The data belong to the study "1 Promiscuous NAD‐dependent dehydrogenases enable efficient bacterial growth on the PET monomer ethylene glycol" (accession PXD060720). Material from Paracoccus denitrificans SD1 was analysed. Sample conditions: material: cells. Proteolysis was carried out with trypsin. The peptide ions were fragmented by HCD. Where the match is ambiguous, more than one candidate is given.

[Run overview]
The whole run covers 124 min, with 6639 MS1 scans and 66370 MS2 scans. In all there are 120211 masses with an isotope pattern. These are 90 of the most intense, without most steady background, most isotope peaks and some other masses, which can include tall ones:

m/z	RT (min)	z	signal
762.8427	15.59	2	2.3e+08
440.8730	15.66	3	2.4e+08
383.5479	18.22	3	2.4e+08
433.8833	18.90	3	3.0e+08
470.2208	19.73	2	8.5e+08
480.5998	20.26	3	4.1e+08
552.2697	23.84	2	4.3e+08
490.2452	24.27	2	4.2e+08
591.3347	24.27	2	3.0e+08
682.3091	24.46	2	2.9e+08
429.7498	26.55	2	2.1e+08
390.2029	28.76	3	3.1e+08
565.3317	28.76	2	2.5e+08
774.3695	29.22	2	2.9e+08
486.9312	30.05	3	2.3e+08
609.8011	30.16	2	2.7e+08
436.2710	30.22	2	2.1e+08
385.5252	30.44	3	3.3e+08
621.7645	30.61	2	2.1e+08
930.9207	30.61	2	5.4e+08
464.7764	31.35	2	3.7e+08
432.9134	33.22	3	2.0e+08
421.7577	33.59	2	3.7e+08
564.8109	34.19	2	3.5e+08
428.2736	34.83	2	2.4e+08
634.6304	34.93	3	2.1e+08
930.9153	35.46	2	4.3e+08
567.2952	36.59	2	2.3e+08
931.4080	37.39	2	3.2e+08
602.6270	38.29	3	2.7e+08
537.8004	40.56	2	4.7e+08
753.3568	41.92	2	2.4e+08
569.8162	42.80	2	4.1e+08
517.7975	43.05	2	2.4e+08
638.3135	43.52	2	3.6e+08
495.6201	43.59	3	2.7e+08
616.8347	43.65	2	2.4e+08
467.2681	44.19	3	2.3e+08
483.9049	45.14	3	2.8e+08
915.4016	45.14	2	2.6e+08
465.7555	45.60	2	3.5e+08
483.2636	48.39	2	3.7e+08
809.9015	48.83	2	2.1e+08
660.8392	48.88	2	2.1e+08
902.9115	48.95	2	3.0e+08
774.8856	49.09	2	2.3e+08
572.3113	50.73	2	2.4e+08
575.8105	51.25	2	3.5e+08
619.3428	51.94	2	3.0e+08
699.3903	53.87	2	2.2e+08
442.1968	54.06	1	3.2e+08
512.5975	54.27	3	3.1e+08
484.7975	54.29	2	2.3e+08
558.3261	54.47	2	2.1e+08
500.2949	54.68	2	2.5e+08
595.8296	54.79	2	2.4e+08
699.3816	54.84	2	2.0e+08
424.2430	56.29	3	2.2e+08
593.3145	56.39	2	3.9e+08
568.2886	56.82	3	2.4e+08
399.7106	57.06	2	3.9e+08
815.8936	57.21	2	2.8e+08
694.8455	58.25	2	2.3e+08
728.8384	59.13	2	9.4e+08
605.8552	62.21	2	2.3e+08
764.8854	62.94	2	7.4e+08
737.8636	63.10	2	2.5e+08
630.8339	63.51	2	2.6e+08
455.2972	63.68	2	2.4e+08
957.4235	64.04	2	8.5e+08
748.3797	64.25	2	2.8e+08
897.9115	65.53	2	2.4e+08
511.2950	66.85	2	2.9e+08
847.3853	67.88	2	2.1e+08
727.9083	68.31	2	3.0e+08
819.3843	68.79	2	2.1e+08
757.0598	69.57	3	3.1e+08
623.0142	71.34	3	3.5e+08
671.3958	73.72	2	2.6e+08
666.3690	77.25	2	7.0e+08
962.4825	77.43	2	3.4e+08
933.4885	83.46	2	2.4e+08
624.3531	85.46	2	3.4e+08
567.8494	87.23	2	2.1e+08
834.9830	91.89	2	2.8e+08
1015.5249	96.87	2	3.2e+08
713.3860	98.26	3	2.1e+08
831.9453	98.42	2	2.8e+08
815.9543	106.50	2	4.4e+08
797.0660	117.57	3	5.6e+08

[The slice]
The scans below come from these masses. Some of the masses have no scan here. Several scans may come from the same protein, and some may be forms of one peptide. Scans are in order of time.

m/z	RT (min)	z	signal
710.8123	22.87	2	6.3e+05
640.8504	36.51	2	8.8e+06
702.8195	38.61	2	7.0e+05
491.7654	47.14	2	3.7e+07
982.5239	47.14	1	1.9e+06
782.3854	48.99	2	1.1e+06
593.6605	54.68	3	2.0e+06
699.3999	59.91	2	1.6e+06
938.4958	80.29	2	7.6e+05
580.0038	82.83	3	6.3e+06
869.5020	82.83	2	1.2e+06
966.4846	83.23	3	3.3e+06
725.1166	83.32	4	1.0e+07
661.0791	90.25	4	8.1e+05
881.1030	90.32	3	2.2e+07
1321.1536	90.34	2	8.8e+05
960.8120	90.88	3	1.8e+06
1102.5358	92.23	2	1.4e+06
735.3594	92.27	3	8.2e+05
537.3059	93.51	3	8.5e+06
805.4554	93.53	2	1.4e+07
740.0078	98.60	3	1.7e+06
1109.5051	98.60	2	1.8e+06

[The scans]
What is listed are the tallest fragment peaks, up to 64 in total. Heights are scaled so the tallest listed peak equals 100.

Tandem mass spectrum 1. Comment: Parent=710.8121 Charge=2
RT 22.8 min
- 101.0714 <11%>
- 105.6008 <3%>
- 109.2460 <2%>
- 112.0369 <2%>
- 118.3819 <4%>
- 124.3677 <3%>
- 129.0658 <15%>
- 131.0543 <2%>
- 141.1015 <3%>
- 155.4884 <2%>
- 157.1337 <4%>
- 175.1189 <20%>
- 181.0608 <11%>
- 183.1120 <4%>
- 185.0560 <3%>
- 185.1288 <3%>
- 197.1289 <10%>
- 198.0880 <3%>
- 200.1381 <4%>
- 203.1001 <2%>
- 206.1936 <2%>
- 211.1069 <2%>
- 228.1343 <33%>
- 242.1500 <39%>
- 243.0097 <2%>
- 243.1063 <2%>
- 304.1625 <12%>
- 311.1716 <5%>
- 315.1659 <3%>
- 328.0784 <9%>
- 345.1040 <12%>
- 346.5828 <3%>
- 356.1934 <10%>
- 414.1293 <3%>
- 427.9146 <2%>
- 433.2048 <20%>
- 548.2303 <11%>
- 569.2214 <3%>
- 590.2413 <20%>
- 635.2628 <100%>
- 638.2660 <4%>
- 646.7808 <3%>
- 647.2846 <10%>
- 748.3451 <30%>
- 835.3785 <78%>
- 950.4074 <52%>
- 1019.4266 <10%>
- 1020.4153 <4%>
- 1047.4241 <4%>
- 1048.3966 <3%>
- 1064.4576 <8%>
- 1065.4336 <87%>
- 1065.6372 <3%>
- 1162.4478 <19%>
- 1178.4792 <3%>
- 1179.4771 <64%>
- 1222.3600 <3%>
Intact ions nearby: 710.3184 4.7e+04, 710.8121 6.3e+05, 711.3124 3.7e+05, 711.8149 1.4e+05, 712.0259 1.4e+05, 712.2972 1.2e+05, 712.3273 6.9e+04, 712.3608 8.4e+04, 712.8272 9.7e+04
Best match: IAGAGQDWGEM[Oxidation]GGR (45%)
Protein: 5-deoxyglucuronate isomerase (Pden_1672, A1B2M5), if the peptide is right
Labelled peaks:
- y1, 175.1189
- y11, 1179.4771
- y11 2+, 590.2413
- b2, 185.1288
- b3, 242.1500
- y11-NH3, 1162.4478
- a2, 157.1337
- Imm-Q, 101.0714
Further peaks fit a co-eluting peptide: GALNNDSISDEER/2 at m/z 710.32, with b2 129.0658, y2 304.1625, b4 356.1934, y3 433.2048, y4 548.2303, y5 635.2628, y6 748.3451, y7 835.3785, y8 950.4074

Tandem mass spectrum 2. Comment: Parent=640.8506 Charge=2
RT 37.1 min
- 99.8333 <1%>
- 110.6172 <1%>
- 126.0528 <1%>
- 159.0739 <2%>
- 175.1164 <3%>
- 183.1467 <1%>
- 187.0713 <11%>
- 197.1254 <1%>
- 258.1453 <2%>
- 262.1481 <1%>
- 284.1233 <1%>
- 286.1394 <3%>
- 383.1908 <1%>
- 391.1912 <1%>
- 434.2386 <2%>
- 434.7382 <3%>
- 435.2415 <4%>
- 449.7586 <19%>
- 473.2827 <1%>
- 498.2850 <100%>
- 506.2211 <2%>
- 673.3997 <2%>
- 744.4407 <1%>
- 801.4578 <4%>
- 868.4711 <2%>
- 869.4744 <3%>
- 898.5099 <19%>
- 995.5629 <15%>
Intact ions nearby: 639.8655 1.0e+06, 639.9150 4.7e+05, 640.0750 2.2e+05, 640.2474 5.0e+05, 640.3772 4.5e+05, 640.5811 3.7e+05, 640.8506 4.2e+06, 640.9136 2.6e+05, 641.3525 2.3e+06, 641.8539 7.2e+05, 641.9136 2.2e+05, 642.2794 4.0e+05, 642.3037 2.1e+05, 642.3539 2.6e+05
Best match: GEVPPGASLQVAR (99%)
Protein: Large-conductance mechanosensitive channel (mscL, A1B4B3)
Labelled peaks:
- y1, 175.1164
- y4, 473.2827
- y6, 673.3997
- y7, 744.4407
- y8, 801.4578
- y9, 898.5099
- y9 2+, 449.7586
- y10, 995.5629
- y10 2+, 498.2850
- b2, 187.0713
- b3, 286.1394
- b4, 383.1908
- a2, 159.0739
- a3, 258.1453

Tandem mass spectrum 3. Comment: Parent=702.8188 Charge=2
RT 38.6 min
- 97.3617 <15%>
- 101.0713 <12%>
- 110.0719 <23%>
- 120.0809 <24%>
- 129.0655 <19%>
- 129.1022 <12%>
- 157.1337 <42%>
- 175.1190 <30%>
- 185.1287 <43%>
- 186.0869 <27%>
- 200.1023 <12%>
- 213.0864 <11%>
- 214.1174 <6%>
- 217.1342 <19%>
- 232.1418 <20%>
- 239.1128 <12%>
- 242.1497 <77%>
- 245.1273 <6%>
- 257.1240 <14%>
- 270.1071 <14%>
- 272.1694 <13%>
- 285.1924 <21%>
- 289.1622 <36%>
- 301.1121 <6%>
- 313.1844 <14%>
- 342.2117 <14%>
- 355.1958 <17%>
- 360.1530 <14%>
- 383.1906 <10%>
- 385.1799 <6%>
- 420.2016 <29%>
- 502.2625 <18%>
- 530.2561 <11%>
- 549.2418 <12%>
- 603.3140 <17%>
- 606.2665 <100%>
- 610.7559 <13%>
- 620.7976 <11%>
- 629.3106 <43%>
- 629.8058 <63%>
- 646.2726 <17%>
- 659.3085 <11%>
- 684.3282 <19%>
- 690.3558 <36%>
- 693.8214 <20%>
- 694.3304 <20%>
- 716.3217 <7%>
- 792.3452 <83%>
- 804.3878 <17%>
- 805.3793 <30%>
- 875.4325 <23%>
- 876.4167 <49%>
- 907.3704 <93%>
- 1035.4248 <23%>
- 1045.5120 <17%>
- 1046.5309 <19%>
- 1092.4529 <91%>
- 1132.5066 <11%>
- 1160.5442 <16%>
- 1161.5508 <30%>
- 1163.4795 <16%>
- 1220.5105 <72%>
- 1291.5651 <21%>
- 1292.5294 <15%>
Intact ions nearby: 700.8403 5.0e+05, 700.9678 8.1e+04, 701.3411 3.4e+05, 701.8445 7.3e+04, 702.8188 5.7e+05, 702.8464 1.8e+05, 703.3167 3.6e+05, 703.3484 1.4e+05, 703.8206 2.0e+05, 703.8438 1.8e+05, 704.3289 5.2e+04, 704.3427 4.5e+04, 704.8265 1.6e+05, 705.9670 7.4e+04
Best match: IAGAGQDWGEMGGR (99%)
Protein: 5-deoxyglucuronate isomerase (Pden_1672, A1B2M5)
Labelled peaks:
- y1, 175.1190
- y2, 232.1418
- y3, 289.1622
- y4, 420.2016
- y5, 549.2418
- y6, 606.2665
- y7, 792.3452
- y8, 907.3704
- y9, 1035.4248
- y10, 1092.4529
- y11, 1163.4795
- y12, 1220.5105
- y12 2+, 610.7559
- y13 2+, 646.2726
- b2, 185.1287
- b3, 242.1497
- b4, 313.1844
- a2, 157.1337
- a4, 285.1924
- p-H2O 2+, 693.8214
- internal-AG, 129.0655
- internal-GQ, 186.0869
- internal-AGA, 200.1023
- internal-AGQ, 257.1240
- internal-GQD, 301.1121
- Imm-Q, 101.0713

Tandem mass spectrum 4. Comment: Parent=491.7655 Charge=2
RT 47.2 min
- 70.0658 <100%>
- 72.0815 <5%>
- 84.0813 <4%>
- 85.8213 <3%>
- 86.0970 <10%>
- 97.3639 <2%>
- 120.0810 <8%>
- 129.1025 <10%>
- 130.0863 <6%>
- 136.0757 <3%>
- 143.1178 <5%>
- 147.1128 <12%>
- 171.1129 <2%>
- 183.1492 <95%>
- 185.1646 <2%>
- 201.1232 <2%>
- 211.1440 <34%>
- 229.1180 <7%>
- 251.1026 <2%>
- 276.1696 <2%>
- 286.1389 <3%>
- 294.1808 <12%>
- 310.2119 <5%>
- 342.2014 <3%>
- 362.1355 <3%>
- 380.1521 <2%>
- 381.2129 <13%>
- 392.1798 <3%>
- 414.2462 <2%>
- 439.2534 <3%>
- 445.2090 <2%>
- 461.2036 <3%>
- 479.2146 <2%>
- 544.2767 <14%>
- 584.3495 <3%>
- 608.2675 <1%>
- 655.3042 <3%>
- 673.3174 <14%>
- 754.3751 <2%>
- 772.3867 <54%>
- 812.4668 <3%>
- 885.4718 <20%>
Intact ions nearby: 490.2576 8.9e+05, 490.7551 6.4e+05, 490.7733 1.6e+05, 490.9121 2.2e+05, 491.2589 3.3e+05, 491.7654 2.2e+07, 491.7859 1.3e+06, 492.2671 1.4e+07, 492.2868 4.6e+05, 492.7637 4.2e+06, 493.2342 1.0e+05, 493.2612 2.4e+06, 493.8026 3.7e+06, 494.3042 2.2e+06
Best match: PIVEYSFK (90%)
Labelled peaks:
- y1, 147.1128
- y2, 294.1808
- y3, 381.2129
- y4, 544.2767
- y5, 673.3174
- y6, 772.3867
- y7, 885.4718
- b2, 211.1440
- b3, 310.2119
- b4, 439.2534
- y1-H2O, 129.1025
- y1-NH3, 130.0863
- y2-H2O, 276.1696
- y5-H2O, 655.3042
- y6-H2O, 754.3751
- a2, 183.1492
- internal-VE-CO, 201.1232
- internal-VE, 229.1180
- internal-YS, 251.1026
- internal-IVE, 342.2014
- internal-VEY, 392.1798
- internal-VEYS, 479.2146
- Imm-P, 70.0658
- Imm-V, 72.0815
- Imm-K-NH3, 84.0813
- Imm-L/I, 86.0970
- Imm-F, 120.0810
- Imm-Y, 136.0757

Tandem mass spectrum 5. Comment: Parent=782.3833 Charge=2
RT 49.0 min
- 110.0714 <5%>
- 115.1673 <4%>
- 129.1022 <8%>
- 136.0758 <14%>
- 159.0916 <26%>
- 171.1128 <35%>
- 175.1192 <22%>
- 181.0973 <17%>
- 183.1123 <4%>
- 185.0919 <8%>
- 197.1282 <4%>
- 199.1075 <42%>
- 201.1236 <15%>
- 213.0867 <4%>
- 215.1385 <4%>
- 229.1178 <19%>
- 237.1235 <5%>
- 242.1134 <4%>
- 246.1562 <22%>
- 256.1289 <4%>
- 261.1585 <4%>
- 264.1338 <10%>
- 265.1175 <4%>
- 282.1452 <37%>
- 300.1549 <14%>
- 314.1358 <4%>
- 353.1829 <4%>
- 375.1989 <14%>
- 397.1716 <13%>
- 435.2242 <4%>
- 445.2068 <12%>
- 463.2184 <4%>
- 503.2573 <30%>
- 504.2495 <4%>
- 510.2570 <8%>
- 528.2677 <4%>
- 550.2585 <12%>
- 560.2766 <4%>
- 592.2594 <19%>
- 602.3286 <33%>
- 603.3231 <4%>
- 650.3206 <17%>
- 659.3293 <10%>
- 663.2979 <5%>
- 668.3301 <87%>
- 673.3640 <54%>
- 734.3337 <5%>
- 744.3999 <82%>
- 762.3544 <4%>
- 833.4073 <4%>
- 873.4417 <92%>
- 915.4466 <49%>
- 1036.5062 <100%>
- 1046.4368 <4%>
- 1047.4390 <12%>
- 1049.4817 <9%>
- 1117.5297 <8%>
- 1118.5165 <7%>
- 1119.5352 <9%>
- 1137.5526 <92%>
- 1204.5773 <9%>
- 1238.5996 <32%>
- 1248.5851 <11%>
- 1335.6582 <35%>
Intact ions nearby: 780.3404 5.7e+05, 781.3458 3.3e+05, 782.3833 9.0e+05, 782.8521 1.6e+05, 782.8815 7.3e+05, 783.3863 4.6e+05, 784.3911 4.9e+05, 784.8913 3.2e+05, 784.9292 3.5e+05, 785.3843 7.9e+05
Best match: IDPTTYEAAVQEAR (99%)
Protein: Efflux transporter, RND family, MFP subunit (Pden_3447, A1B7M4)
Labelled peaks:
- y1, 175.1192
- y2, 246.1562
- y3, 375.1989
- y4, 503.2573
- y5, 602.3286
- y6, 673.3640
- y7, 744.3999
- y8, 873.4417
- y9, 1036.5062
- y10, 1137.5526
- y11, 1238.5996
- y12, 1335.6582
- y12 2+, 668.3301
- b2, 229.1178
- b5, 528.2677
- y10-H2O, 1119.5352
- y10-H2O 2+, 560.2766
- y12-H2O 2+, 659.3293
- b5-H2O, 510.2570
- a2, 201.1236
- internal-AV, 171.1128
- internal-PT-H2O, 181.0973
- internal-DP-CO, 185.0919
- internal-PT, 199.1075
- internal-DP, 213.0867
- internal-TY-CO, 237.1235
- internal-TY, 265.1175
- internal-PTT-H2O, 282.1452
- internal-PTT, 300.1549
- internal-DPT, 314.1358
- internal-PTTY, 463.2184
- internal-PTTYE, 592.2594
- internal-PTTYEA, 663.2979
- Imm-Y, 136.0758

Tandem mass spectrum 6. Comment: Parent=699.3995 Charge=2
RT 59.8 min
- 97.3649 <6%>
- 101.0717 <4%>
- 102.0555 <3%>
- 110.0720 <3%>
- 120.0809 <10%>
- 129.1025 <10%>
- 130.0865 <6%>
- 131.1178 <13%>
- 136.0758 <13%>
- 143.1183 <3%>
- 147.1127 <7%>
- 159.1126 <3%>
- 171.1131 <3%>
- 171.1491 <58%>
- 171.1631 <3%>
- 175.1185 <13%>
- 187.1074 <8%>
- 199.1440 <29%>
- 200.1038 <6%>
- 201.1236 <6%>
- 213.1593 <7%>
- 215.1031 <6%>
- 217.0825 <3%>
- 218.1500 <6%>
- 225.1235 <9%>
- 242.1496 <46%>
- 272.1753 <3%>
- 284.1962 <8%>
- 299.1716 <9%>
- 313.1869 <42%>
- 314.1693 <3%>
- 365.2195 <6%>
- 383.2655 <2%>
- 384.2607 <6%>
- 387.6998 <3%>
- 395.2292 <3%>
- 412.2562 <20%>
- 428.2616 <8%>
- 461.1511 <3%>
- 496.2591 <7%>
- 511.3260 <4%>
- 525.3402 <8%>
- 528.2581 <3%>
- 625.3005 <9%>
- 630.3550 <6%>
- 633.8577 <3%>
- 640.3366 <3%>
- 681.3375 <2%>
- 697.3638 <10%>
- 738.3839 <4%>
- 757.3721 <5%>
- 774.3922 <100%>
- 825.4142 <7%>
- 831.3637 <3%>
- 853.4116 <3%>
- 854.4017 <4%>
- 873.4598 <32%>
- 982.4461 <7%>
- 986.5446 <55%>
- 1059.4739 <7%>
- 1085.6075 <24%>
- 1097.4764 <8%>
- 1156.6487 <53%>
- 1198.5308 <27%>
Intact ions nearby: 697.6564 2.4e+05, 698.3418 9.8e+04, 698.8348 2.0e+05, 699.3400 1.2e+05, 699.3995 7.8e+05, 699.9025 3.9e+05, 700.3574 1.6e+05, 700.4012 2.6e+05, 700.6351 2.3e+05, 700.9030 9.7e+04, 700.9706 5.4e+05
Best match: IQAVLVPQMAATR (99%)
Protein: Efflux transporter, RND family, MFP subunit (Pden_3447, A1B7M4)
Labelled peaks:
- y1, 175.1185
- y7, 774.3922
- y7 2+, 387.6998
- y8, 873.4598
- y9, 986.5446
- y10, 1085.6075
- y11, 1156.6487
- b2, 242.1496
- b3, 313.1869
- b4, 412.2562
- b5, 525.3402
- y7-NH3, 757.3721
- y12-H2O 2+, 633.8577
- b2-NH3, 225.1235
- b4-NH3, 395.2292
- a4, 384.2607
- internal-AV-CO, 143.1183
- internal-AV, 171.1131
- internal-QA, 200.1038
- internal-VL, 213.1593
- internal-AVL, 284.1962
- internal-QAV, 299.1716
- internal-AVLV, 383.2655
- Imm-Q, 101.0717
Further peaks fit a co-eluting peptide: GHSYESLGVEVIQGPDGPVR/3 at m/z 699.35, with y4 428.2616, y6 640.3366, y7 697.3638, b8 831.3637, b10 1059.4739

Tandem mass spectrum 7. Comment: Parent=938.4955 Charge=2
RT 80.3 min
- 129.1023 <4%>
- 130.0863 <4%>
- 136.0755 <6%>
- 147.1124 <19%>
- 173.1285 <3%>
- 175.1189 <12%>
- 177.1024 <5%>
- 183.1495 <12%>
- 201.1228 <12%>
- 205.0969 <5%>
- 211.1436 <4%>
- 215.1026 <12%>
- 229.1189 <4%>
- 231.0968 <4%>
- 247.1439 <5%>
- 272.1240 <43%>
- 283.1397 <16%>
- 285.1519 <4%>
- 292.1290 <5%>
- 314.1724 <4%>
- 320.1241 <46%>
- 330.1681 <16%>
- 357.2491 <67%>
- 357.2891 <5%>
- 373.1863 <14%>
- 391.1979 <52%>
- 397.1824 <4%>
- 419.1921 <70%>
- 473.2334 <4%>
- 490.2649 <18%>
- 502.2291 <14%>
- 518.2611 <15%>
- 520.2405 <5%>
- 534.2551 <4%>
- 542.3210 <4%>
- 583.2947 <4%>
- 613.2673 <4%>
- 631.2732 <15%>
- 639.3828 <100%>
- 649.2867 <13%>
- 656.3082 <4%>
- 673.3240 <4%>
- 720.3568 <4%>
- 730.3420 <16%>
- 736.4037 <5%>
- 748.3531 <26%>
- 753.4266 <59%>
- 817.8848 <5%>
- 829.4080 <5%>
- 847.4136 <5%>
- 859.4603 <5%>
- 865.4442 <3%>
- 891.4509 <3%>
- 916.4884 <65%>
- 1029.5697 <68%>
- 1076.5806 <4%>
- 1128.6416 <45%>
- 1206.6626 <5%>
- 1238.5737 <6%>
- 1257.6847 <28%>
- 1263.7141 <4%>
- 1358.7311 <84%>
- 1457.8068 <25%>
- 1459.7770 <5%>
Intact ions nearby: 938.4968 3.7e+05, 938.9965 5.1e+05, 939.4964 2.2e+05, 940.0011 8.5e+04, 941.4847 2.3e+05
Best match: VDGFVTEVLYNPGQPIK (99%)
Protein: Efflux transporter, RND family, MFP subunit (Pden_3447, A1B7M4)
Labelled peaks:
- y1, 147.1124
- y3, 357.2491
- y6, 639.3828
- y7, 753.4266
- y8, 916.4884
- y9, 1029.5697
- y10, 1128.6416
- y11, 1257.6847
- y12, 1358.7311
- y13, 1457.8068
- b2, 215.1026
- b3, 272.1240
- b4, 419.1921
- b5, 518.2611
- b7, 748.3531
- b8, 847.4136
- y1-H2O, 129.1023
- y1-NH3, 130.0863
- y7-NH3, 736.4037
- b7-H2O, 730.3420
- b8-H2O, 829.4080
- a4, 391.1979
- a5, 490.2649
- a7, 720.3568
- internal-VT-CO, 173.1285
- internal-GF-CO, 177.1024
- internal-PI-CO, 183.1495
- internal-VT, 201.1228
- internal-GF, 205.0969
- internal-PI, 211.1436
- internal-EV, 229.1189
- internal-TE, 231.0968
- internal-FV, 247.1439
- internal-PGQ, 283.1397
- internal-DGF, 320.1241
- internal-VTE, 330.1681
- internal-NPGQ, 397.1824
- Imm-Y, 136.0755

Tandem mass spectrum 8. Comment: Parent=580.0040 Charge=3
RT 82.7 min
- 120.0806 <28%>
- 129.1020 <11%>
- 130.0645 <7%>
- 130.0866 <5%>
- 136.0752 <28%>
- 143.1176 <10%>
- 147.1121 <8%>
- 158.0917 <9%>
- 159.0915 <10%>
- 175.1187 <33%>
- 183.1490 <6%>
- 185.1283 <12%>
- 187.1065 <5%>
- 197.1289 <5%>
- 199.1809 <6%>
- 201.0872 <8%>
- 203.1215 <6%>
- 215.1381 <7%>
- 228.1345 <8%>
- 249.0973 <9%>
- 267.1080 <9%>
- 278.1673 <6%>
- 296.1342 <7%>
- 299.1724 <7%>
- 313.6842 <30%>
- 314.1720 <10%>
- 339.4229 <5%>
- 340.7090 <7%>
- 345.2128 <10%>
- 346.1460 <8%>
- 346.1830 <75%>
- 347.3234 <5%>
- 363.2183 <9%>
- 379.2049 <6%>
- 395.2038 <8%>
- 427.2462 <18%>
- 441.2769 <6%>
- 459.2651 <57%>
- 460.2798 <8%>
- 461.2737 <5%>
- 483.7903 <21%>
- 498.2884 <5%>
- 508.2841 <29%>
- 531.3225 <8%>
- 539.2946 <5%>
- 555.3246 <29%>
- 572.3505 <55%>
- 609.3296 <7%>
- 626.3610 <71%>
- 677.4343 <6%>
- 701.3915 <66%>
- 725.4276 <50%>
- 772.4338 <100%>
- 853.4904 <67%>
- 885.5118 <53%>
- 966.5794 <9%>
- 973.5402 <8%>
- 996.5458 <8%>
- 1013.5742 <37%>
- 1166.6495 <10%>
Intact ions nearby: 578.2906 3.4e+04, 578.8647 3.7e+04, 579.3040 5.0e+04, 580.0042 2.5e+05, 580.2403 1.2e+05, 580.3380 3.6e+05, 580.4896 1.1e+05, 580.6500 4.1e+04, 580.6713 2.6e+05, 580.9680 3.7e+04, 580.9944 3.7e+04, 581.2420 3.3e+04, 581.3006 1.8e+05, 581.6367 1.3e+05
Best match: KGAALNAVQIAELLGNR (99%)
Protein: Aspartate-semialdehyde dehydrogenase (asd, A1B5R5)
Labelled peaks:
- y1, 175.1187
- y3, 346.1830
- y4, 459.2651
- y5, 572.3505
- y6, 701.3915
- y7, 772.4338
- y8, 885.5118
- y9, 1013.5742
- b5, 441.2769
- b6, 555.3246
- b6 2+, 278.1673
- b7, 626.3610
- b7 2+, 313.6842
- b8, 725.4276
- b8 2+, 363.2183
- b9, 853.4904
- b9 2+, 427.2462
- b10, 966.5794
- b10 2+, 483.7903
- b12, 1166.6495
- y1-NH3, 158.0917
- y9-NH3, 996.5458
- y9-H2O 2+, 498.2884
- b3-H2O 2+, 120.0806
- b7-NH3, 609.3296
- internal-AL, 185.1283
- internal-AE, 201.0872
- internal-LN, 228.1345
- internal-ALN, 299.1724
- internal-IAE, 314.1720

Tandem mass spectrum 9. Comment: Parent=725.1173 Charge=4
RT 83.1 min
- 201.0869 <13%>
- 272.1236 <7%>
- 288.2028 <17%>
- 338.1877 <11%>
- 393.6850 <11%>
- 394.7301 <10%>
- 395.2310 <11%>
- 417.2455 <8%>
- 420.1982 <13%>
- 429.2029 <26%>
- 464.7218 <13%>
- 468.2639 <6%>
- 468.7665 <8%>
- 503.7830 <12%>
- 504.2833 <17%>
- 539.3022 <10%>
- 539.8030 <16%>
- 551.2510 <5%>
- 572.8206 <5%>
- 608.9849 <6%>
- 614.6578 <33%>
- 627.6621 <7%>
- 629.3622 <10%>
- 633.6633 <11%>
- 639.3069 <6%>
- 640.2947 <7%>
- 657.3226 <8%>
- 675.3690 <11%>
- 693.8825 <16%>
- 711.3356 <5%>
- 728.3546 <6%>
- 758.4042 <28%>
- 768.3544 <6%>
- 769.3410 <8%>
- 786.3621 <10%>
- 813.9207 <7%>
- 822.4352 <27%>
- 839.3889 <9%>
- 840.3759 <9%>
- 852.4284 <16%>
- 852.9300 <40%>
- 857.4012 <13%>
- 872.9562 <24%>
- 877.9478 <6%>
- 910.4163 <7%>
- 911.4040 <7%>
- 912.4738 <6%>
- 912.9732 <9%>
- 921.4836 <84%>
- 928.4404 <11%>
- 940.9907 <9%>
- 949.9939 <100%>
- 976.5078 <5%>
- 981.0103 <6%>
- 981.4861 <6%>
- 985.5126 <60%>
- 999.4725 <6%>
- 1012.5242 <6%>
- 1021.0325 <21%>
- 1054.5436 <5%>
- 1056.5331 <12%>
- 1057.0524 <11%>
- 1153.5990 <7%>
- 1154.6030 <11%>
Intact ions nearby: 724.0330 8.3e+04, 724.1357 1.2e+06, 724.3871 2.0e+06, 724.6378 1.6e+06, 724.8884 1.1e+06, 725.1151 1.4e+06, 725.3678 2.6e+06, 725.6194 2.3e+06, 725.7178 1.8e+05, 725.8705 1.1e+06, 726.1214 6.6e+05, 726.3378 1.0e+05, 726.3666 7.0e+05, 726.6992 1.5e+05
Best match: QKEAEAEAAAGPTQEELLTEIRDELR (99%)
Protein: Large-conductance mechanosensitive channel (mscL, A1B4B3)
Labelled peaks:
- y2, 288.2028
- y3, 417.2455
- y9 2+, 572.8206
- y10 2+, 629.3622
- y11 2+, 693.8825
- y12 2+, 758.4042
- y13 2+, 822.4352
- y14 2+, 872.9562
- y15 2+, 921.4836
- y15 3+, 614.6578
- y16 2+, 949.9939
- y16 3+, 633.6633
- y17 2+, 985.5126
- y18 2+, 1021.0325
- b6, 657.3226
- b7, 786.3621
- b7 2+, 393.6850
- b8, 857.4012
- b8 2+, 429.2029
- b9, 928.4404
- b9 2+, 464.7218
- b10, 999.4725
- y13-NH3 2+, 813.9207
- y15-NH3 2+, 912.9732
- y16-H2O 2+, 940.9907
- y17-H2O 2+, 976.5078
- y18-NH3 2+, 1012.5242
- b6-H2O, 639.3069
- b6-NH3, 640.2947
- b7-H2O, 768.3544
- b7-NH3, 769.3410
- b8-H2O, 839.3889
- b8-NH3, 840.3759
- b8-H2O 2+, 420.1982
- b9-NH3, 911.4040
- internal-EA, 201.0869
- internal-AEA, 272.1236

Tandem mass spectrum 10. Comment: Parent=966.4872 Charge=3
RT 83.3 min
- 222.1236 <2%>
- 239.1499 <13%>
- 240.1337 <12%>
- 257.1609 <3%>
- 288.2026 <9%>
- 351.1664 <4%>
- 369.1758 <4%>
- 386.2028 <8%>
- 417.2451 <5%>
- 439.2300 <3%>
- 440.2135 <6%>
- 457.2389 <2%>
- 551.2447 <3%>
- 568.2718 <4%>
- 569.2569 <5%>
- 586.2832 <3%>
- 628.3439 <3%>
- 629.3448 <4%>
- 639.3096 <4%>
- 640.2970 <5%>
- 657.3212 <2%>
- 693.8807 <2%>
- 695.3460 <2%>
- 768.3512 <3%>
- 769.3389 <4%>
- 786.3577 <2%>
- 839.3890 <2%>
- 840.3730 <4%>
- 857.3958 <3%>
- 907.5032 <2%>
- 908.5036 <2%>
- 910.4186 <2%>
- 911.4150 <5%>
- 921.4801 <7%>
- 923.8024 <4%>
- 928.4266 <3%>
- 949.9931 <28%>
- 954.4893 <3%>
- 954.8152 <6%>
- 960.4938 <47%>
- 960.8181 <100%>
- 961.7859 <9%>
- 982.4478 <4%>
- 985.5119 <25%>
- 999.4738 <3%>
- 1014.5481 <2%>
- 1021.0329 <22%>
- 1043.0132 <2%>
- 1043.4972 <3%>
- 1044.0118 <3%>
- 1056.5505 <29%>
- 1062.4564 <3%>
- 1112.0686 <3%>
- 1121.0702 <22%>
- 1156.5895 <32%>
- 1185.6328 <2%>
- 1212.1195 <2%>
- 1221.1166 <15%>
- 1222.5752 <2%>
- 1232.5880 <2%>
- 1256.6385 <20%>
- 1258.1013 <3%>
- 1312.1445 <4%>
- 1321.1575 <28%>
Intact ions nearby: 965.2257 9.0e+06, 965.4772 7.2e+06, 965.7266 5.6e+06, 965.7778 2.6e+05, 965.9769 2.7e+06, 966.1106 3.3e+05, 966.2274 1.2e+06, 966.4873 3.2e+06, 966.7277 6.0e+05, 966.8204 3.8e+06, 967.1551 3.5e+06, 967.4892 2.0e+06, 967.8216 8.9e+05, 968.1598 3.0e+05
The same neutral mass as scan 9, at another charge and at about the same time. The peaks in common include that scan's b10, y2, y3, y11 2+, y15 2+, y16 2+, y17 2+ and y18 2+.
Best match: QKEAEAEAAAGPTQEELLTEIRDELR (99%)
Protein: Large-conductance mechanosensitive channel (mscL, A1B4B3)
Labelled peaks:
- y2, 288.2026
- y3, 417.2451
- y11 2+, 693.8807
- y15 2+, 921.4801
- y16 2+, 949.9931
- y17 2+, 985.5119
- y18 2+, 1021.0329
- y19 2+, 1056.5505
- y20 2+, 1121.0702
- y21 2+, 1156.5895
- y22 2+, 1221.1166
- y23 2+, 1256.6385
- y24 2+, 1321.1575
- y25 3+, 923.8024
- b2, 257.1609
- b3, 386.2028
- b4, 457.2389
- b5, 586.2832
- b6, 657.3212
- b7, 786.3577
- b8, 857.3958
- b9, 928.4266
- b10, 999.4738
- y20-H2O 2+, 1112.0686
- y24-H2O 2+, 1312.1445
- b2-H2O, 239.1499
- b2-NH3, 240.1337
- b3-NH3, 369.1758
- b4-H2O, 439.2300
- b4-NH3, 440.2135
- b5-H2O, 568.2718
- b5-NH3, 569.2569
- b6-H2O, 639.3096
- b6-NH3, 640.2970
- b7-H2O, 768.3512
- b7-NH3, 769.3389
- b8-H2O, 839.3890
- b8-NH3, 840.3730
- b9-H2O, 910.4186
- b9-NH3, 911.4150
- b10-NH3, 982.4478
- b23-NH3 2+, 1232.5880
- p-H2O 3+, 960.4938
- p-NH3 3+, 960.8181

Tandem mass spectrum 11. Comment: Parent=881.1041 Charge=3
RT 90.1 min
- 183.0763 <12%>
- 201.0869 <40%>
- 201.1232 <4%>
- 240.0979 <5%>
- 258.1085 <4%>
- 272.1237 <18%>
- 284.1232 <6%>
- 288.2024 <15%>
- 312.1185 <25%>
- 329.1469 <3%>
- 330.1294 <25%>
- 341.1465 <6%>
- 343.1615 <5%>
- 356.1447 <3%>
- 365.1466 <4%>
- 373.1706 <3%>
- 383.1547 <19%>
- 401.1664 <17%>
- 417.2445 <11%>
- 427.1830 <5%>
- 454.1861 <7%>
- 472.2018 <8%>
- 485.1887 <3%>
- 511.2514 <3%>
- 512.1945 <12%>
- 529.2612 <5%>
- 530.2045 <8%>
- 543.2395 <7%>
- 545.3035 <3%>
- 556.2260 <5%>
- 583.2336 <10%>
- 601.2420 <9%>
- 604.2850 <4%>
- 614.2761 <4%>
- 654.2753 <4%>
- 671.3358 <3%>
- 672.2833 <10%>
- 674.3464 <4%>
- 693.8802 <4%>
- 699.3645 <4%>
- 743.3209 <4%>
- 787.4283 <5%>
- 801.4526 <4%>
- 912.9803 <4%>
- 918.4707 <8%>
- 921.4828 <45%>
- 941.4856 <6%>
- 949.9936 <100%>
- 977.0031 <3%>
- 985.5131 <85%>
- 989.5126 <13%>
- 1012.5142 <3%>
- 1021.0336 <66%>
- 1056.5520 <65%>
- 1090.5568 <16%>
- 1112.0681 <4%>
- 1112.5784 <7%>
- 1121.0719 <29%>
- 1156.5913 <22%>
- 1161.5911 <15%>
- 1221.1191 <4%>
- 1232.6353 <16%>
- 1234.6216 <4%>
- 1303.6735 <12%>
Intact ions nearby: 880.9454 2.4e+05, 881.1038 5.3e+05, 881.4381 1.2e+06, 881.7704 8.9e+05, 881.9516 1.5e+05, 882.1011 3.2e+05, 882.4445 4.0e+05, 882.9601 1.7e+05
Relative to scan 10, the neutral mass is about 256.15 Da lighter. Recurring here: that scan's y15 2+, y16 2+, y17 2+, y18 2+, y19 2+, y20 2+, y21 2+ and y22 2+. Moved by the same mass: scan 10's b4 to 201.0869 (b2 here), b5 to 330.1294 (b3 here), b6 to 401.1664 (b4 here), b7 to 530.2045 (b5 here), b8 to 601.2420 (b6 here).
Best match: EAEAEAAAGPTQEELLTEIRDELR (99%)
Protein: Large-conductance mechanosensitive channel (mscL, A1B4B3)
Labelled peaks:
- y2, 288.2024
- y3, 417.2445
- y6, 801.4526
- y11 2+, 693.8802
- y15 2+, 921.4828
- y16 2+, 949.9936
- y17 2+, 985.5131
- y18 2+, 1021.0336
- y19 2+, 1056.5520
- y20 2+, 1121.0719
- y21 2+, 1156.5913
- y22 2+, 1221.1191
- b2, 201.0869
- b3, 330.1294
- b4, 401.1664
- b5, 530.2045
- b6, 601.2420
- b7, 672.2833
- b8, 743.3209
- y16-NH3 2+, 941.4856
- y17-NH3 2+, 977.0031
- y18-NH3 2+, 1012.5142
- y20-H2O 2+, 1112.0681
- b2-H2O, 183.0763
- b3-H2O, 312.1185
- b4-H2O, 383.1547
- b5-H2O, 512.1945
- b6-H2O, 583.2336
- b7-H2O, 654.2753
- a4, 373.1706
- internal-QE-H2O, 240.0979
- internal-QE, 258.1085
- internal-AEA, 272.1237
- internal-AEAA, 343.1615
- y20-H2O 2+ isotope, 1112.5784

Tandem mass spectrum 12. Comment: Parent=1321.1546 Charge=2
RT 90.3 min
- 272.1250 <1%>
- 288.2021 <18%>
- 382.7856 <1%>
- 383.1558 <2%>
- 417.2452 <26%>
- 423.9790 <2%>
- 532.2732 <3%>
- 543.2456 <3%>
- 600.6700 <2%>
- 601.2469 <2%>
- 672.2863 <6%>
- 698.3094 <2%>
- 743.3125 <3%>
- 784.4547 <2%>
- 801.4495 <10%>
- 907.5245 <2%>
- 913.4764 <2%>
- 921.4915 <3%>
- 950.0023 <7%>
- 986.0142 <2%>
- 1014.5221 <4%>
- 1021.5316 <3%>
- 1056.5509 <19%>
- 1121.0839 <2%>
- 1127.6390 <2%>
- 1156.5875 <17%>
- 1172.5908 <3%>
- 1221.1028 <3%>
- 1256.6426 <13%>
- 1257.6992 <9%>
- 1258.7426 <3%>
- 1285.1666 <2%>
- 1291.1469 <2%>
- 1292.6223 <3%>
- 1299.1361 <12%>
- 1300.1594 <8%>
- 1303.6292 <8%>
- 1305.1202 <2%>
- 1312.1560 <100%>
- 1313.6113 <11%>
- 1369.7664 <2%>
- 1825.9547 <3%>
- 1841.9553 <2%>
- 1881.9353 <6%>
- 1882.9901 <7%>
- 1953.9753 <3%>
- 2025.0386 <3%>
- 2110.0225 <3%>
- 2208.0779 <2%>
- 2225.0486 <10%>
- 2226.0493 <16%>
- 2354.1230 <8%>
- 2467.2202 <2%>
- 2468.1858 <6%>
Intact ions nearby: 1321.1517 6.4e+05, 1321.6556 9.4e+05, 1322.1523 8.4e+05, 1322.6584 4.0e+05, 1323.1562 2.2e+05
Same neutral mass as scan 11, in a different charge state and at about the same time. Shared peaks include scan 11's y3, y6, y15 2+, y16 2+, y19 2+, y20 2+, y21 2+ and y22 2+.
Best match: EAEAEAAAGPTQEELLTEIRDELR (99%)
Protein: Large-conductance mechanosensitive channel (mscL, A1B4B3)
Labelled peaks:
- y2, 288.2021
- y3, 417.2452
- y4, 532.2732
- y6, 801.4495
- y10, 1257.6992
- y15, 1841.9553
- y15 2+, 921.4915
- y16 2+, 950.0023
- y19 2+, 1056.5509
- y20 2+, 1121.0839
- y21 2+, 1156.5875
- y22 2+, 1221.1028
- y23 2+, 1256.6426
- b6, 601.2469
- b7, 672.2863
- b8, 743.3125
- b20, 2110.0225
- b21, 2225.0486
- b22, 2354.1230
- b23, 2467.2202
- y7-NH3, 913.4764
- y8-NH3, 1014.5221
- y16-NH3, 1881.9353
- b4-H2O, 383.1558
- p-H2O 2+, 1312.1560
- internal-AEA, 272.1250
- b21 isotope, 2226.0493

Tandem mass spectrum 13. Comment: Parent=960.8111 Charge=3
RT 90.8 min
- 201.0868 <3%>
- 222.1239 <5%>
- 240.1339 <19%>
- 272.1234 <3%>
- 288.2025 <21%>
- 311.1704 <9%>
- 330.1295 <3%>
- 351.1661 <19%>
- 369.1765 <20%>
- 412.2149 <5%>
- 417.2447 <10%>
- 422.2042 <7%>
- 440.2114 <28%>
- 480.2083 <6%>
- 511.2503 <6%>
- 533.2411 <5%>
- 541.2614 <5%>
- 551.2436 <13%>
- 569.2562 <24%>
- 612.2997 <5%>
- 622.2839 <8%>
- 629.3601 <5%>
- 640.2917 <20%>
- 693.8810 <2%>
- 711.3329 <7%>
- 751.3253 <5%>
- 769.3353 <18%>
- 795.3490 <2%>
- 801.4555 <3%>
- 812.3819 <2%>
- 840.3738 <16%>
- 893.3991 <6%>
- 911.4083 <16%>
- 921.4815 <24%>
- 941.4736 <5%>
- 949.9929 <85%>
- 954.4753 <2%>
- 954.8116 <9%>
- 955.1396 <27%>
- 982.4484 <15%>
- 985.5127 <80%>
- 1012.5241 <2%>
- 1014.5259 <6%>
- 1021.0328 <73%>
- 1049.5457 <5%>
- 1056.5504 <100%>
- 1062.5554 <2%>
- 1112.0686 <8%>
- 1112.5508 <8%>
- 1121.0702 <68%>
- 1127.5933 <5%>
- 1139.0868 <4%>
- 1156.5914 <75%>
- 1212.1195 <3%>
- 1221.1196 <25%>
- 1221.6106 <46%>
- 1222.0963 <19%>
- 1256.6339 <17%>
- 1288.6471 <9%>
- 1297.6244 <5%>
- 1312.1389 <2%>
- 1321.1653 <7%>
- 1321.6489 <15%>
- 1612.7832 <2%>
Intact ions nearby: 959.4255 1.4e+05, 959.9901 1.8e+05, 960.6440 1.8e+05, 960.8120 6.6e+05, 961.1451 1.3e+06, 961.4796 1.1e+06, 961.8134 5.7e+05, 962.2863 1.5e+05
Compared with scan 10, the neutral mass is about 17.03 Da lighter. Shared peaks include scan 10's y16 2+, y17 2+, y18 2+, y19 2+, y20 2+, y21 2+, y22 2+ and y23 2+. Moved by the same mass: that scan's b2 to 240.1339, b3 to 369.1765, b4 to 440.2114, b5 to 569.2562, b6 to 640.2917.
Best match: [Gln->pyro-Glu]-QKEAEAEAAAGPTQEELLTEIRDELR (99%)
Protein: Large-conductance mechanosensitive channel (mscL, A1B4B3)
Labelled peaks:
- y2, 288.2025
- y3, 417.2447
- y6, 801.4555
- y10 2+, 629.3601
- y11 2+, 693.8810
- y15 2+, 921.4815
- y16 2+, 949.9929
- y17 2+, 985.5127
- y18 2+, 1021.0328
- y19 2+, 1056.5504
- y20 2+, 1121.0702
- y21 2+, 1156.5914
- y22 2+, 1221.1196
- y23 2+, 1256.6339
- b2, 240.1339
- b3, 369.1765
- b4, 440.2114
- b5, 569.2562
- b6, 640.2917
- b7, 769.3353
- b8, 840.3738
- b9, 911.4083
- b10, 982.4484
- y8-NH3, 1014.5259
- y16-NH3 2+, 941.4736
- y18-NH3 2+, 1012.5241
- y20-H2O 2+, 1112.0686
- y20-NH3 2+, 1112.5508
- y24-H2O 2+, 1312.1389
- b2-H2O, 222.1239
- b3-H2O, 351.1661
- b4-H2O, 422.2042
- b5-H2O, 551.2436
- b6-H2O, 622.2839
- b7-H2O, 751.3253
- b9-H2O, 893.3991
- a5, 541.2614
- a6, 612.2997
- a8, 812.3819
- p-H2O 3+, 954.8116
- p-NH3 3+, 955.1396
- internal-EA, 201.0868
- internal-AEA, 272.1234
- internal-EAE, 330.1295
- y22 2+ isotope, 1221.6106

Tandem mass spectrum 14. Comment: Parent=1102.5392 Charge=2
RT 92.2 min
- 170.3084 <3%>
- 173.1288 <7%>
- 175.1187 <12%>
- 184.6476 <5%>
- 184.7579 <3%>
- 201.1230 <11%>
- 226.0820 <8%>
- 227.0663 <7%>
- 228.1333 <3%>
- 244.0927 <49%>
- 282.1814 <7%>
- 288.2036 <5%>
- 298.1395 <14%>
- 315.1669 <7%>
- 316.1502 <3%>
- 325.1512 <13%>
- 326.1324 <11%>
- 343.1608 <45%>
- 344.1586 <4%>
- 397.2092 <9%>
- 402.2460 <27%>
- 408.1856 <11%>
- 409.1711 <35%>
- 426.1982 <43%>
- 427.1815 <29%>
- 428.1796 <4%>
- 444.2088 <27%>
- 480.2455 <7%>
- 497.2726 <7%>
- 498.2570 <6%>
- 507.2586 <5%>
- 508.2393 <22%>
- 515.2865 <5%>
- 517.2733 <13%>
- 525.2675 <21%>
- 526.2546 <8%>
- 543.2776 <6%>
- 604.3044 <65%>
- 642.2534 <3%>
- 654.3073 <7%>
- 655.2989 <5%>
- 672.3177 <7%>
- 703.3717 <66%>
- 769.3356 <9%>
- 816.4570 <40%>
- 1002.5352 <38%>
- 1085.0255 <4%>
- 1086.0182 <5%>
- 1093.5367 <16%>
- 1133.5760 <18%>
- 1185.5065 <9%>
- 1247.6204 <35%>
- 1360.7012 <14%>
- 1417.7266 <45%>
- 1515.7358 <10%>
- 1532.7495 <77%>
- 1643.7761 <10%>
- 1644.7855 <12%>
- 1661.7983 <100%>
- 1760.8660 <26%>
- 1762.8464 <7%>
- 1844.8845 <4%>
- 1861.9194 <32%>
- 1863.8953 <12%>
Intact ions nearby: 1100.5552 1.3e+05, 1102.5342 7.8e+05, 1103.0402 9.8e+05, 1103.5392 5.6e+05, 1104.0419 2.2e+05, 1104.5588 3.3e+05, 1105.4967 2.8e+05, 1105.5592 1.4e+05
Best match: QDVTVEN[Deamidated]GLNMWIVSDNLR (99%)
Protein: Aspartate-semialdehyde dehydrogenase (asd, A1B5R5)
Labelled peaks:
- y1, 175.1187
- y2, 288.2036
- y3, 402.2460
- y4, 517.2733
- y5, 604.3044
- y6, 703.3717
- y7, 816.4570
- y8, 1002.5352
- y9, 1133.5760
- y10, 1247.6204
- y11, 1360.7012
- y12, 1417.7266
- y13, 1532.7495
- y14, 1661.7983
- y15, 1760.8660
- y16, 1861.9194
- b2, 244.0927
- b3, 343.1608
- b4, 444.2088
- b5, 543.2776
- b6, 672.3177
- y13-NH3, 1515.7358
- y14-H2O, 1643.7761
- y16-NH3, 1844.8845
- b2-H2O, 226.0820
- b2-NH3, 227.0663
- b3-H2O, 325.1512
- b3-NH3, 326.1324
- b4-H2O, 426.1982
- b4-NH3, 427.1815
- b5-H2O, 525.2675
- b5-NH3, 526.2546
- b6-H2O, 654.3073
- b6-NH3, 655.2989
- b7-H2O, 769.3356
- b11-NH3, 1185.5065
- a3, 315.1669
- p-H2O 2+, 1093.5367
- internal-VT-CO, 173.1288
- internal-VT, 201.1230
- internal-LN, 228.1333
- internal-DVT-H2O, 298.1395
- internal-DVT, 316.1502
- y14-H2O isotope, 1644.7855

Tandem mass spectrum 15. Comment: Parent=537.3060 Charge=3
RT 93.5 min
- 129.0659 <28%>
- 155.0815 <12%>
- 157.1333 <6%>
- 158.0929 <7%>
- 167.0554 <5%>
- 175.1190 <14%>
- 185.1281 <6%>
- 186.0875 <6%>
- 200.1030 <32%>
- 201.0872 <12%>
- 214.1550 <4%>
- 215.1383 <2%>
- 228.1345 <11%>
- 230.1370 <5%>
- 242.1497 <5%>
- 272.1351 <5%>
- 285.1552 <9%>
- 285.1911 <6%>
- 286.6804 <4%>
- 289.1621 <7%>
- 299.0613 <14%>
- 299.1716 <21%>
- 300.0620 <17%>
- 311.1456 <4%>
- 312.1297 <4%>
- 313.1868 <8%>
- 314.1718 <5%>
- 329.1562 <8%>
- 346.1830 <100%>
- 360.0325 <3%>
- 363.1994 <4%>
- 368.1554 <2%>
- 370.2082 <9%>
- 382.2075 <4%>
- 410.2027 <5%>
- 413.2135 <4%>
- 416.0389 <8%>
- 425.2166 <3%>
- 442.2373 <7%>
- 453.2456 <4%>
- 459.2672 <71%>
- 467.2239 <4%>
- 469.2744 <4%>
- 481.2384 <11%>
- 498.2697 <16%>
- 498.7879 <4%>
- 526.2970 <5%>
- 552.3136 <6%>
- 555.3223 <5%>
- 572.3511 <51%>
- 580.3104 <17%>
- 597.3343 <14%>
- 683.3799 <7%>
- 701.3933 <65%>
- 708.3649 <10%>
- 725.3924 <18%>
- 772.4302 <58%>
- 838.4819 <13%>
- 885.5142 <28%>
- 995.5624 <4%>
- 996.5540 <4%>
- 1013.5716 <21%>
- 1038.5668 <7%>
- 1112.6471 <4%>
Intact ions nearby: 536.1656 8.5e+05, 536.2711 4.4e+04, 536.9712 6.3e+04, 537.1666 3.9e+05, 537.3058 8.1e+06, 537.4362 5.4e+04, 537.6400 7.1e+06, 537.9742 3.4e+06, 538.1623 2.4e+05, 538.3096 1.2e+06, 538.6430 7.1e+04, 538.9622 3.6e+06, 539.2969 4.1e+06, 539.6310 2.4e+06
Relative to scan 8, this peptide measures about 128.09 Da lighter. The peaks in common include that scan's y1, y3, y4, y5, y6, y7, y8 and y9. Shifted by that mass: scan 8's b5 to 313.1868 (b4 here), b7 to 498.2697 (b6 here), b8 to 597.3343 (b7 here), b9 to 725.3924 (b8 here), b10 to 838.4819 (b9 here).
Best match: GAALNAVQIAELLGNR (99%)
Protein: Aspartate-semialdehyde dehydrogenase (asd, A1B5R5)
Labelled peaks:
- y1, 175.1190
- y2, 289.1621
- y3, 346.1830
- y4, 459.2672
- y4 2+, 230.1370
- y5, 572.3511
- y5 2+, 286.6804
- y6, 701.3933
- y7, 772.4302
- y8, 885.5142
- y9, 1013.5716
- y10, 1112.6471
- b2, 129.0659
- b3, 200.1030
- b4, 313.1868
- b6, 498.2697
- b7, 597.3343
- b8, 725.3924
- b9, 838.4819
- b11, 1038.5668
- y1-NH3, 158.0929
- y2-NH3, 272.1351
- y3-NH3, 329.1562
- y4-NH3, 442.2373
- y5-NH3, 555.3223
- y6-H2O, 683.3799
- y9-H2O, 995.5624
- y9-NH3, 996.5540
- b5-NH3, 410.2027
- b6-NH3, 481.2384
- b7-NH3, 580.3104
- b8-NH3, 708.3649
- a4, 285.1911
- internal-AL-CO, 157.1333
- internal-AL, 185.1281
- internal-NA, 186.0875
- internal-AE, 201.0872
- internal-QI-CO, 214.1550
- internal-LN, 228.1345
- internal-QI, 242.1497
- internal-NAV, 285.1552
- internal-ALN, 299.1716
- internal-IAE, 314.1718
- internal-AALN, 370.2082
- internal-NAVQ, 413.2135

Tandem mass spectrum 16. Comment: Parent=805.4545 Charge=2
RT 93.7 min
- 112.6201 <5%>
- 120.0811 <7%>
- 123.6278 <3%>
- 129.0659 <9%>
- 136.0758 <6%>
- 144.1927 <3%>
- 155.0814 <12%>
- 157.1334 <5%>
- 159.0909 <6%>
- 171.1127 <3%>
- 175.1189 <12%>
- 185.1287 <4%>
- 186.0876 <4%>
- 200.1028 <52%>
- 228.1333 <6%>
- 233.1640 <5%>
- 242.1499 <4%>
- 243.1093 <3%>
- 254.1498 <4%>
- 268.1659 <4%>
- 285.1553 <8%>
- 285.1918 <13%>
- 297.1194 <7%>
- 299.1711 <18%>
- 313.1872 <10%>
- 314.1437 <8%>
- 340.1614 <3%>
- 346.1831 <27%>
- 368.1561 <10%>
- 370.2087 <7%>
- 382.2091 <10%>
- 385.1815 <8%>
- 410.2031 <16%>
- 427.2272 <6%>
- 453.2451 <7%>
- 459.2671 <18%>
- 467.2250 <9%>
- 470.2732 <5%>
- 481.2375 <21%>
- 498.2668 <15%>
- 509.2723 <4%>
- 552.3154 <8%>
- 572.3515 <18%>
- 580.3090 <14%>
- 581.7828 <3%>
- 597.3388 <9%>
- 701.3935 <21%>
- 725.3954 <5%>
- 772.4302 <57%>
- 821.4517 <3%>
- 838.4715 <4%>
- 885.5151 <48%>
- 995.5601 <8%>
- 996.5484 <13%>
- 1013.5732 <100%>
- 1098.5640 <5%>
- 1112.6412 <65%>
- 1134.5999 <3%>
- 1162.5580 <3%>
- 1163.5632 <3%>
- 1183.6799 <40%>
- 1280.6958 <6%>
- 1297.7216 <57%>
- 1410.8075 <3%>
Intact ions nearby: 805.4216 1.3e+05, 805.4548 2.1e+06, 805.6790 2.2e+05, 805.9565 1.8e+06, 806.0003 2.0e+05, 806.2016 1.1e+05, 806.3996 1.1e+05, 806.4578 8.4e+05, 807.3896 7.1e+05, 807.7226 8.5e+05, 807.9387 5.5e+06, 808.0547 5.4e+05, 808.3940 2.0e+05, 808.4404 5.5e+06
Same neutral mass as scan 15, in a different charge state and at about the same time. The peaks in common include scan 15's y3, y4, y5, y6, y7, y8, y9 and y10.
Best match: GAALNAVQIAELLGNR (99%)
Protein: Aspartate-semialdehyde dehydrogenase (asd, A1B5R5)
Labelled peaks:
- y1, 175.1189
- y3, 346.1831
- y4, 459.2671
- y5, 572.3515
- y6, 701.3935
- y7, 772.4302
- y8, 885.5151
- y9, 1013.5732
- y10, 1112.6412
- y11, 1183.6799
- y12, 1297.7216
- y13, 1410.8075
- b2, 129.0659
- b3, 200.1028
- b4, 313.1872
- b5, 427.2272
- b6, 498.2668
- b7, 597.3388
- b8, 725.3954
- b9, 838.4715
- y9-H2O, 995.5601
- y9-NH3, 996.5484
- y12-NH3, 1280.6958
- b5-NH3, 410.2031
- b6-NH3, 481.2375
- b7-NH3, 580.3090
- b9-NH3, 821.4517
- a4, 285.1918
- a6, 470.2732
- internal-AL-CO, 157.1334
- internal-AV, 171.1127
- internal-AL, 185.1287
- internal-NA, 186.0876
- internal-LN, 228.1333
- internal-QI, 242.1499
- internal-NAV, 285.1553
- internal-ALN, 299.1711
- internal-AALN, 370.2087

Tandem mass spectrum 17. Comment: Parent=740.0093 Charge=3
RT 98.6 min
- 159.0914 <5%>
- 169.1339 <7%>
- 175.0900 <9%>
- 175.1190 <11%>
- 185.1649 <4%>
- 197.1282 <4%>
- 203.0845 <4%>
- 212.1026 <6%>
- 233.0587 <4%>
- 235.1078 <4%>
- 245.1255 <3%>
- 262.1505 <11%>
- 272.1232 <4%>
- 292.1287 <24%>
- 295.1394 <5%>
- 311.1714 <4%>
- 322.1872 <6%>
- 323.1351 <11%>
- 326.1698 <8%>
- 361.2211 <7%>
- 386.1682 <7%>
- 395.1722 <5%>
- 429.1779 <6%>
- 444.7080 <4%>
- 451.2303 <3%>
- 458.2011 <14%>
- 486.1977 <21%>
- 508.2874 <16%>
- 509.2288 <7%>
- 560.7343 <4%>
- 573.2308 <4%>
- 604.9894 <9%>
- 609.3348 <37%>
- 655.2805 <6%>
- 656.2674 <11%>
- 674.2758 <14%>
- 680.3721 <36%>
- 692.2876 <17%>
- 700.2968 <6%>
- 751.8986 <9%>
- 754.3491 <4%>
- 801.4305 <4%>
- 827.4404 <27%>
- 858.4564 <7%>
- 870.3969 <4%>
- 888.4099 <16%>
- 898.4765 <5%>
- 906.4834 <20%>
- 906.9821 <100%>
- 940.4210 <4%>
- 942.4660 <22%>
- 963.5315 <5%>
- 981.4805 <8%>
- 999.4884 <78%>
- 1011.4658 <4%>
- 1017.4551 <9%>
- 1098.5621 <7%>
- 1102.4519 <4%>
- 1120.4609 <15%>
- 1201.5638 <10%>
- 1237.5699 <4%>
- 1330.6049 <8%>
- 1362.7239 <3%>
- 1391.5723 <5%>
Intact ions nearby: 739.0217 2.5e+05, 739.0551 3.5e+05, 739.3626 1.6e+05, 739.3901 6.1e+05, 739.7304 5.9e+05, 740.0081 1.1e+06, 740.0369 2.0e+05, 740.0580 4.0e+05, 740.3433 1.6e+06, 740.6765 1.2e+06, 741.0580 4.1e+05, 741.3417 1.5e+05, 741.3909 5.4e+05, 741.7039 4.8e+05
Best match: EPGGYSTPVECVGDFATFVSR (90%)
Protein: Aspartate-semialdehyde dehydrogenase (asd, A1B5R5)
Labelled peaks:
- y1, 175.1190
- y2, 262.1505
- y3, 361.2211
- y4, 508.2874
- y5, 609.3348
- y6, 680.3721
- y7, 827.4404
- y8, 942.4660
- y9, 999.4884
- y10, 1098.5621
- y11, 1201.5638
- y12, 1330.6049
- b7, 692.2876
- b9, 888.4099
- b10, 1017.4551
- b11, 1120.4609
- b14, 1391.5723
- y2-NH3, 245.1255
- y9-H2O, 981.4805
- b4-H2O, 323.1351
- b5-H2O, 486.1977
- b6-H2O, 573.2308
- b7-H2O, 674.2758
- b9-H2O, 870.3969
- b11-H2O, 1102.4519
- internal-PV-CO, 169.1339
- internal-CV-CO, 175.0900
- internal-PV, 197.1282
- internal-CV, 203.0845
- internal-PGG, 212.1026
- internal-EC, 233.0587
- internal-VGD, 272.1232
- internal-PVE, 326.1698
- internal-PVEC, 429.1779

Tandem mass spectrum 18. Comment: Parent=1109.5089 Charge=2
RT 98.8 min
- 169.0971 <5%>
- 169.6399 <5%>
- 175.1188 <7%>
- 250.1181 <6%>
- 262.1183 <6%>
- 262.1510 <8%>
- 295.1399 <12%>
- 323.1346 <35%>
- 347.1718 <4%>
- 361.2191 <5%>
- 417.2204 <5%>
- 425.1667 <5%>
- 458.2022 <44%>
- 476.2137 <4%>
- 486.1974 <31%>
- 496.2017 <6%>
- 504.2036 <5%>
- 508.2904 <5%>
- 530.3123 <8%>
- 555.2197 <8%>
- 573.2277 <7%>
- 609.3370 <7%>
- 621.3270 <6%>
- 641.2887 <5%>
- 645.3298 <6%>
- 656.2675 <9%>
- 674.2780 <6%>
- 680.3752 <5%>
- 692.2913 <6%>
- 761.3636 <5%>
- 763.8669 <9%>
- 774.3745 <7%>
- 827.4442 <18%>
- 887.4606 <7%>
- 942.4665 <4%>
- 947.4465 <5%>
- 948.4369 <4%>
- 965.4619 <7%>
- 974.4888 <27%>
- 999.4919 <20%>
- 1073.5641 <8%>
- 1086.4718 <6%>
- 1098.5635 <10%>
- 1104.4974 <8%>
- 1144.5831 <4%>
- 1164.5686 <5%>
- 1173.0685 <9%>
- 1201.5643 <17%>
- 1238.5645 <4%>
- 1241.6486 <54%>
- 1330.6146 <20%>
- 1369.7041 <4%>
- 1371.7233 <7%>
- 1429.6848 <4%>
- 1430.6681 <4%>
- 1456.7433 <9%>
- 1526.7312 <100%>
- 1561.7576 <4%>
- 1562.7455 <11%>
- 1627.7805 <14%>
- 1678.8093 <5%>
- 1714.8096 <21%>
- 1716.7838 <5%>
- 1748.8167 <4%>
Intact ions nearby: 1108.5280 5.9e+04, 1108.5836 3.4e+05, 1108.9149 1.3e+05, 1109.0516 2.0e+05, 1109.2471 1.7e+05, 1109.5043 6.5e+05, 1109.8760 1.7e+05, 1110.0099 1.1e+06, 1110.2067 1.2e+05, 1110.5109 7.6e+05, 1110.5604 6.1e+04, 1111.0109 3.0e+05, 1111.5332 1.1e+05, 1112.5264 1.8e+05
The same neutral mass as scan 17, in a different charge state and at about the same time. Shared peaks include scan 17's y5, y6, y7, y8, y9, y10, y11 and y12.
Best match: EPGGYSTPVECVGDFATFVSR (90%)
Protein: Aspartate-semialdehyde dehydrogenase (asd, A1B5R5)
Labelled peaks:
- y1, 175.1188
- y2, 262.1510
- y3, 361.2191
- y4, 508.2904
- y5, 609.3370
- y6, 680.3752
- y7, 827.4442
- y8, 942.4665
- y9, 999.4919
- y10, 1098.5635
- y11, 1201.5643
- y12, 1330.6146
- y13, 1429.6848
- y14, 1526.7312
- y14 2+, 763.8669
- y15, 1627.7805
- y16, 1714.8096
- b5, 504.2036
- b7, 692.2913
- b4-H2O, 323.1346
- b5-H2O, 486.1974
- b6-H2O, 573.2277
- b7-H2O, 674.2780
- a5, 476.2137

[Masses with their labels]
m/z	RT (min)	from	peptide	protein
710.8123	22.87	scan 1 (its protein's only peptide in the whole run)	IAGAGQDWGEM[Oxidation]GGR (only a guess)	5-deoxyglucuronate isomerase (A1B2M5), if the peptide is right (rests on one peptide)
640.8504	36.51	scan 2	GEVPPGASLQVAR	mscL
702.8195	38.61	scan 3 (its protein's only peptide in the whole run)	IAGAGQDWGEMGGR	5-deoxyglucuronate isomerase (A1B2M5) (rests on one peptide)
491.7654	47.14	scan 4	PIVEYSFK	-
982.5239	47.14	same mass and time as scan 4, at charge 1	PIVEYSFK	-
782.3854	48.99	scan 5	IDPTTYEAAVQEAR	Efflux transporter, RND family, MFP subunit (A1B7M4)
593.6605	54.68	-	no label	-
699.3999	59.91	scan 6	IQAVLVPQMAATR	Efflux transporter, RND family, MFP subunit (A1B7M4)
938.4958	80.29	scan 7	VDGFVTEVLYNPGQPIK	Efflux transporter, RND family, MFP subunit (A1B7M4)
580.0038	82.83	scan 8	KGAALNAVQIAELLGNR	asd
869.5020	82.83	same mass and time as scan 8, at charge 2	KGAALNAVQIAELLGNR	asd
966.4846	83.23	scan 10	QKEAEAEAAAGPTQEELLTEIRDELR	mscL
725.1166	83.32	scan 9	QKEAEAEAAAGPTQEELLTEIRDELR	mscL
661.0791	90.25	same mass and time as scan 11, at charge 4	EAEAEAAAGPTQEELLTEIRDELR	mscL
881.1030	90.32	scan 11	EAEAEAAAGPTQEELLTEIRDELR	mscL
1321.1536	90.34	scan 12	EAEAEAAAGPTQEELLTEIRDELR	mscL
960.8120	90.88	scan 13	[Gln->pyro-Glu]-QKEAEAEAAAGPTQEELLTEIRDELR	mscL
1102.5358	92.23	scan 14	QDVTVEN[Deamidated]GLNMWIVSDNLR	asd
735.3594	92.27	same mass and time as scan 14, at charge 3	QDVTVEN[Deamidated]GLNMWIVSDNLR	asd
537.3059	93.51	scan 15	GAALNAVQIAELLGNR	asd
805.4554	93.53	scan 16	GAALNAVQIAELLGNR	asd
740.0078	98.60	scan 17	EPGGYSTPVECVGDFATFVSR	asd
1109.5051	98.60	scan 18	EPGGYSTPVECVGDFATFVSR	asd

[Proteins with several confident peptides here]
- Scans 2, 9, 10, 11, 12 and 13: 3 peptides of Large-conductance mechanosensitive channel (mscL, A1B4B3). These scans cover residues 61-73 and 116-141 of its 145 residues.
- Scans 5, 6 and 7: 3 peptides of Efflux transporter, RND family, MFP subunit (Pden_3447, A1B7M4). These scans cover residues 70-86, 94-107 and 298-310 of its 390 residues.
- Scans 8, 14, 15, 16, 17 and 18: 4 peptides of Aspartate-semialdehyde dehydrogenase (asd, A1B5R5). These scans cover residues 277-297 and 300-335 of its 340 residues.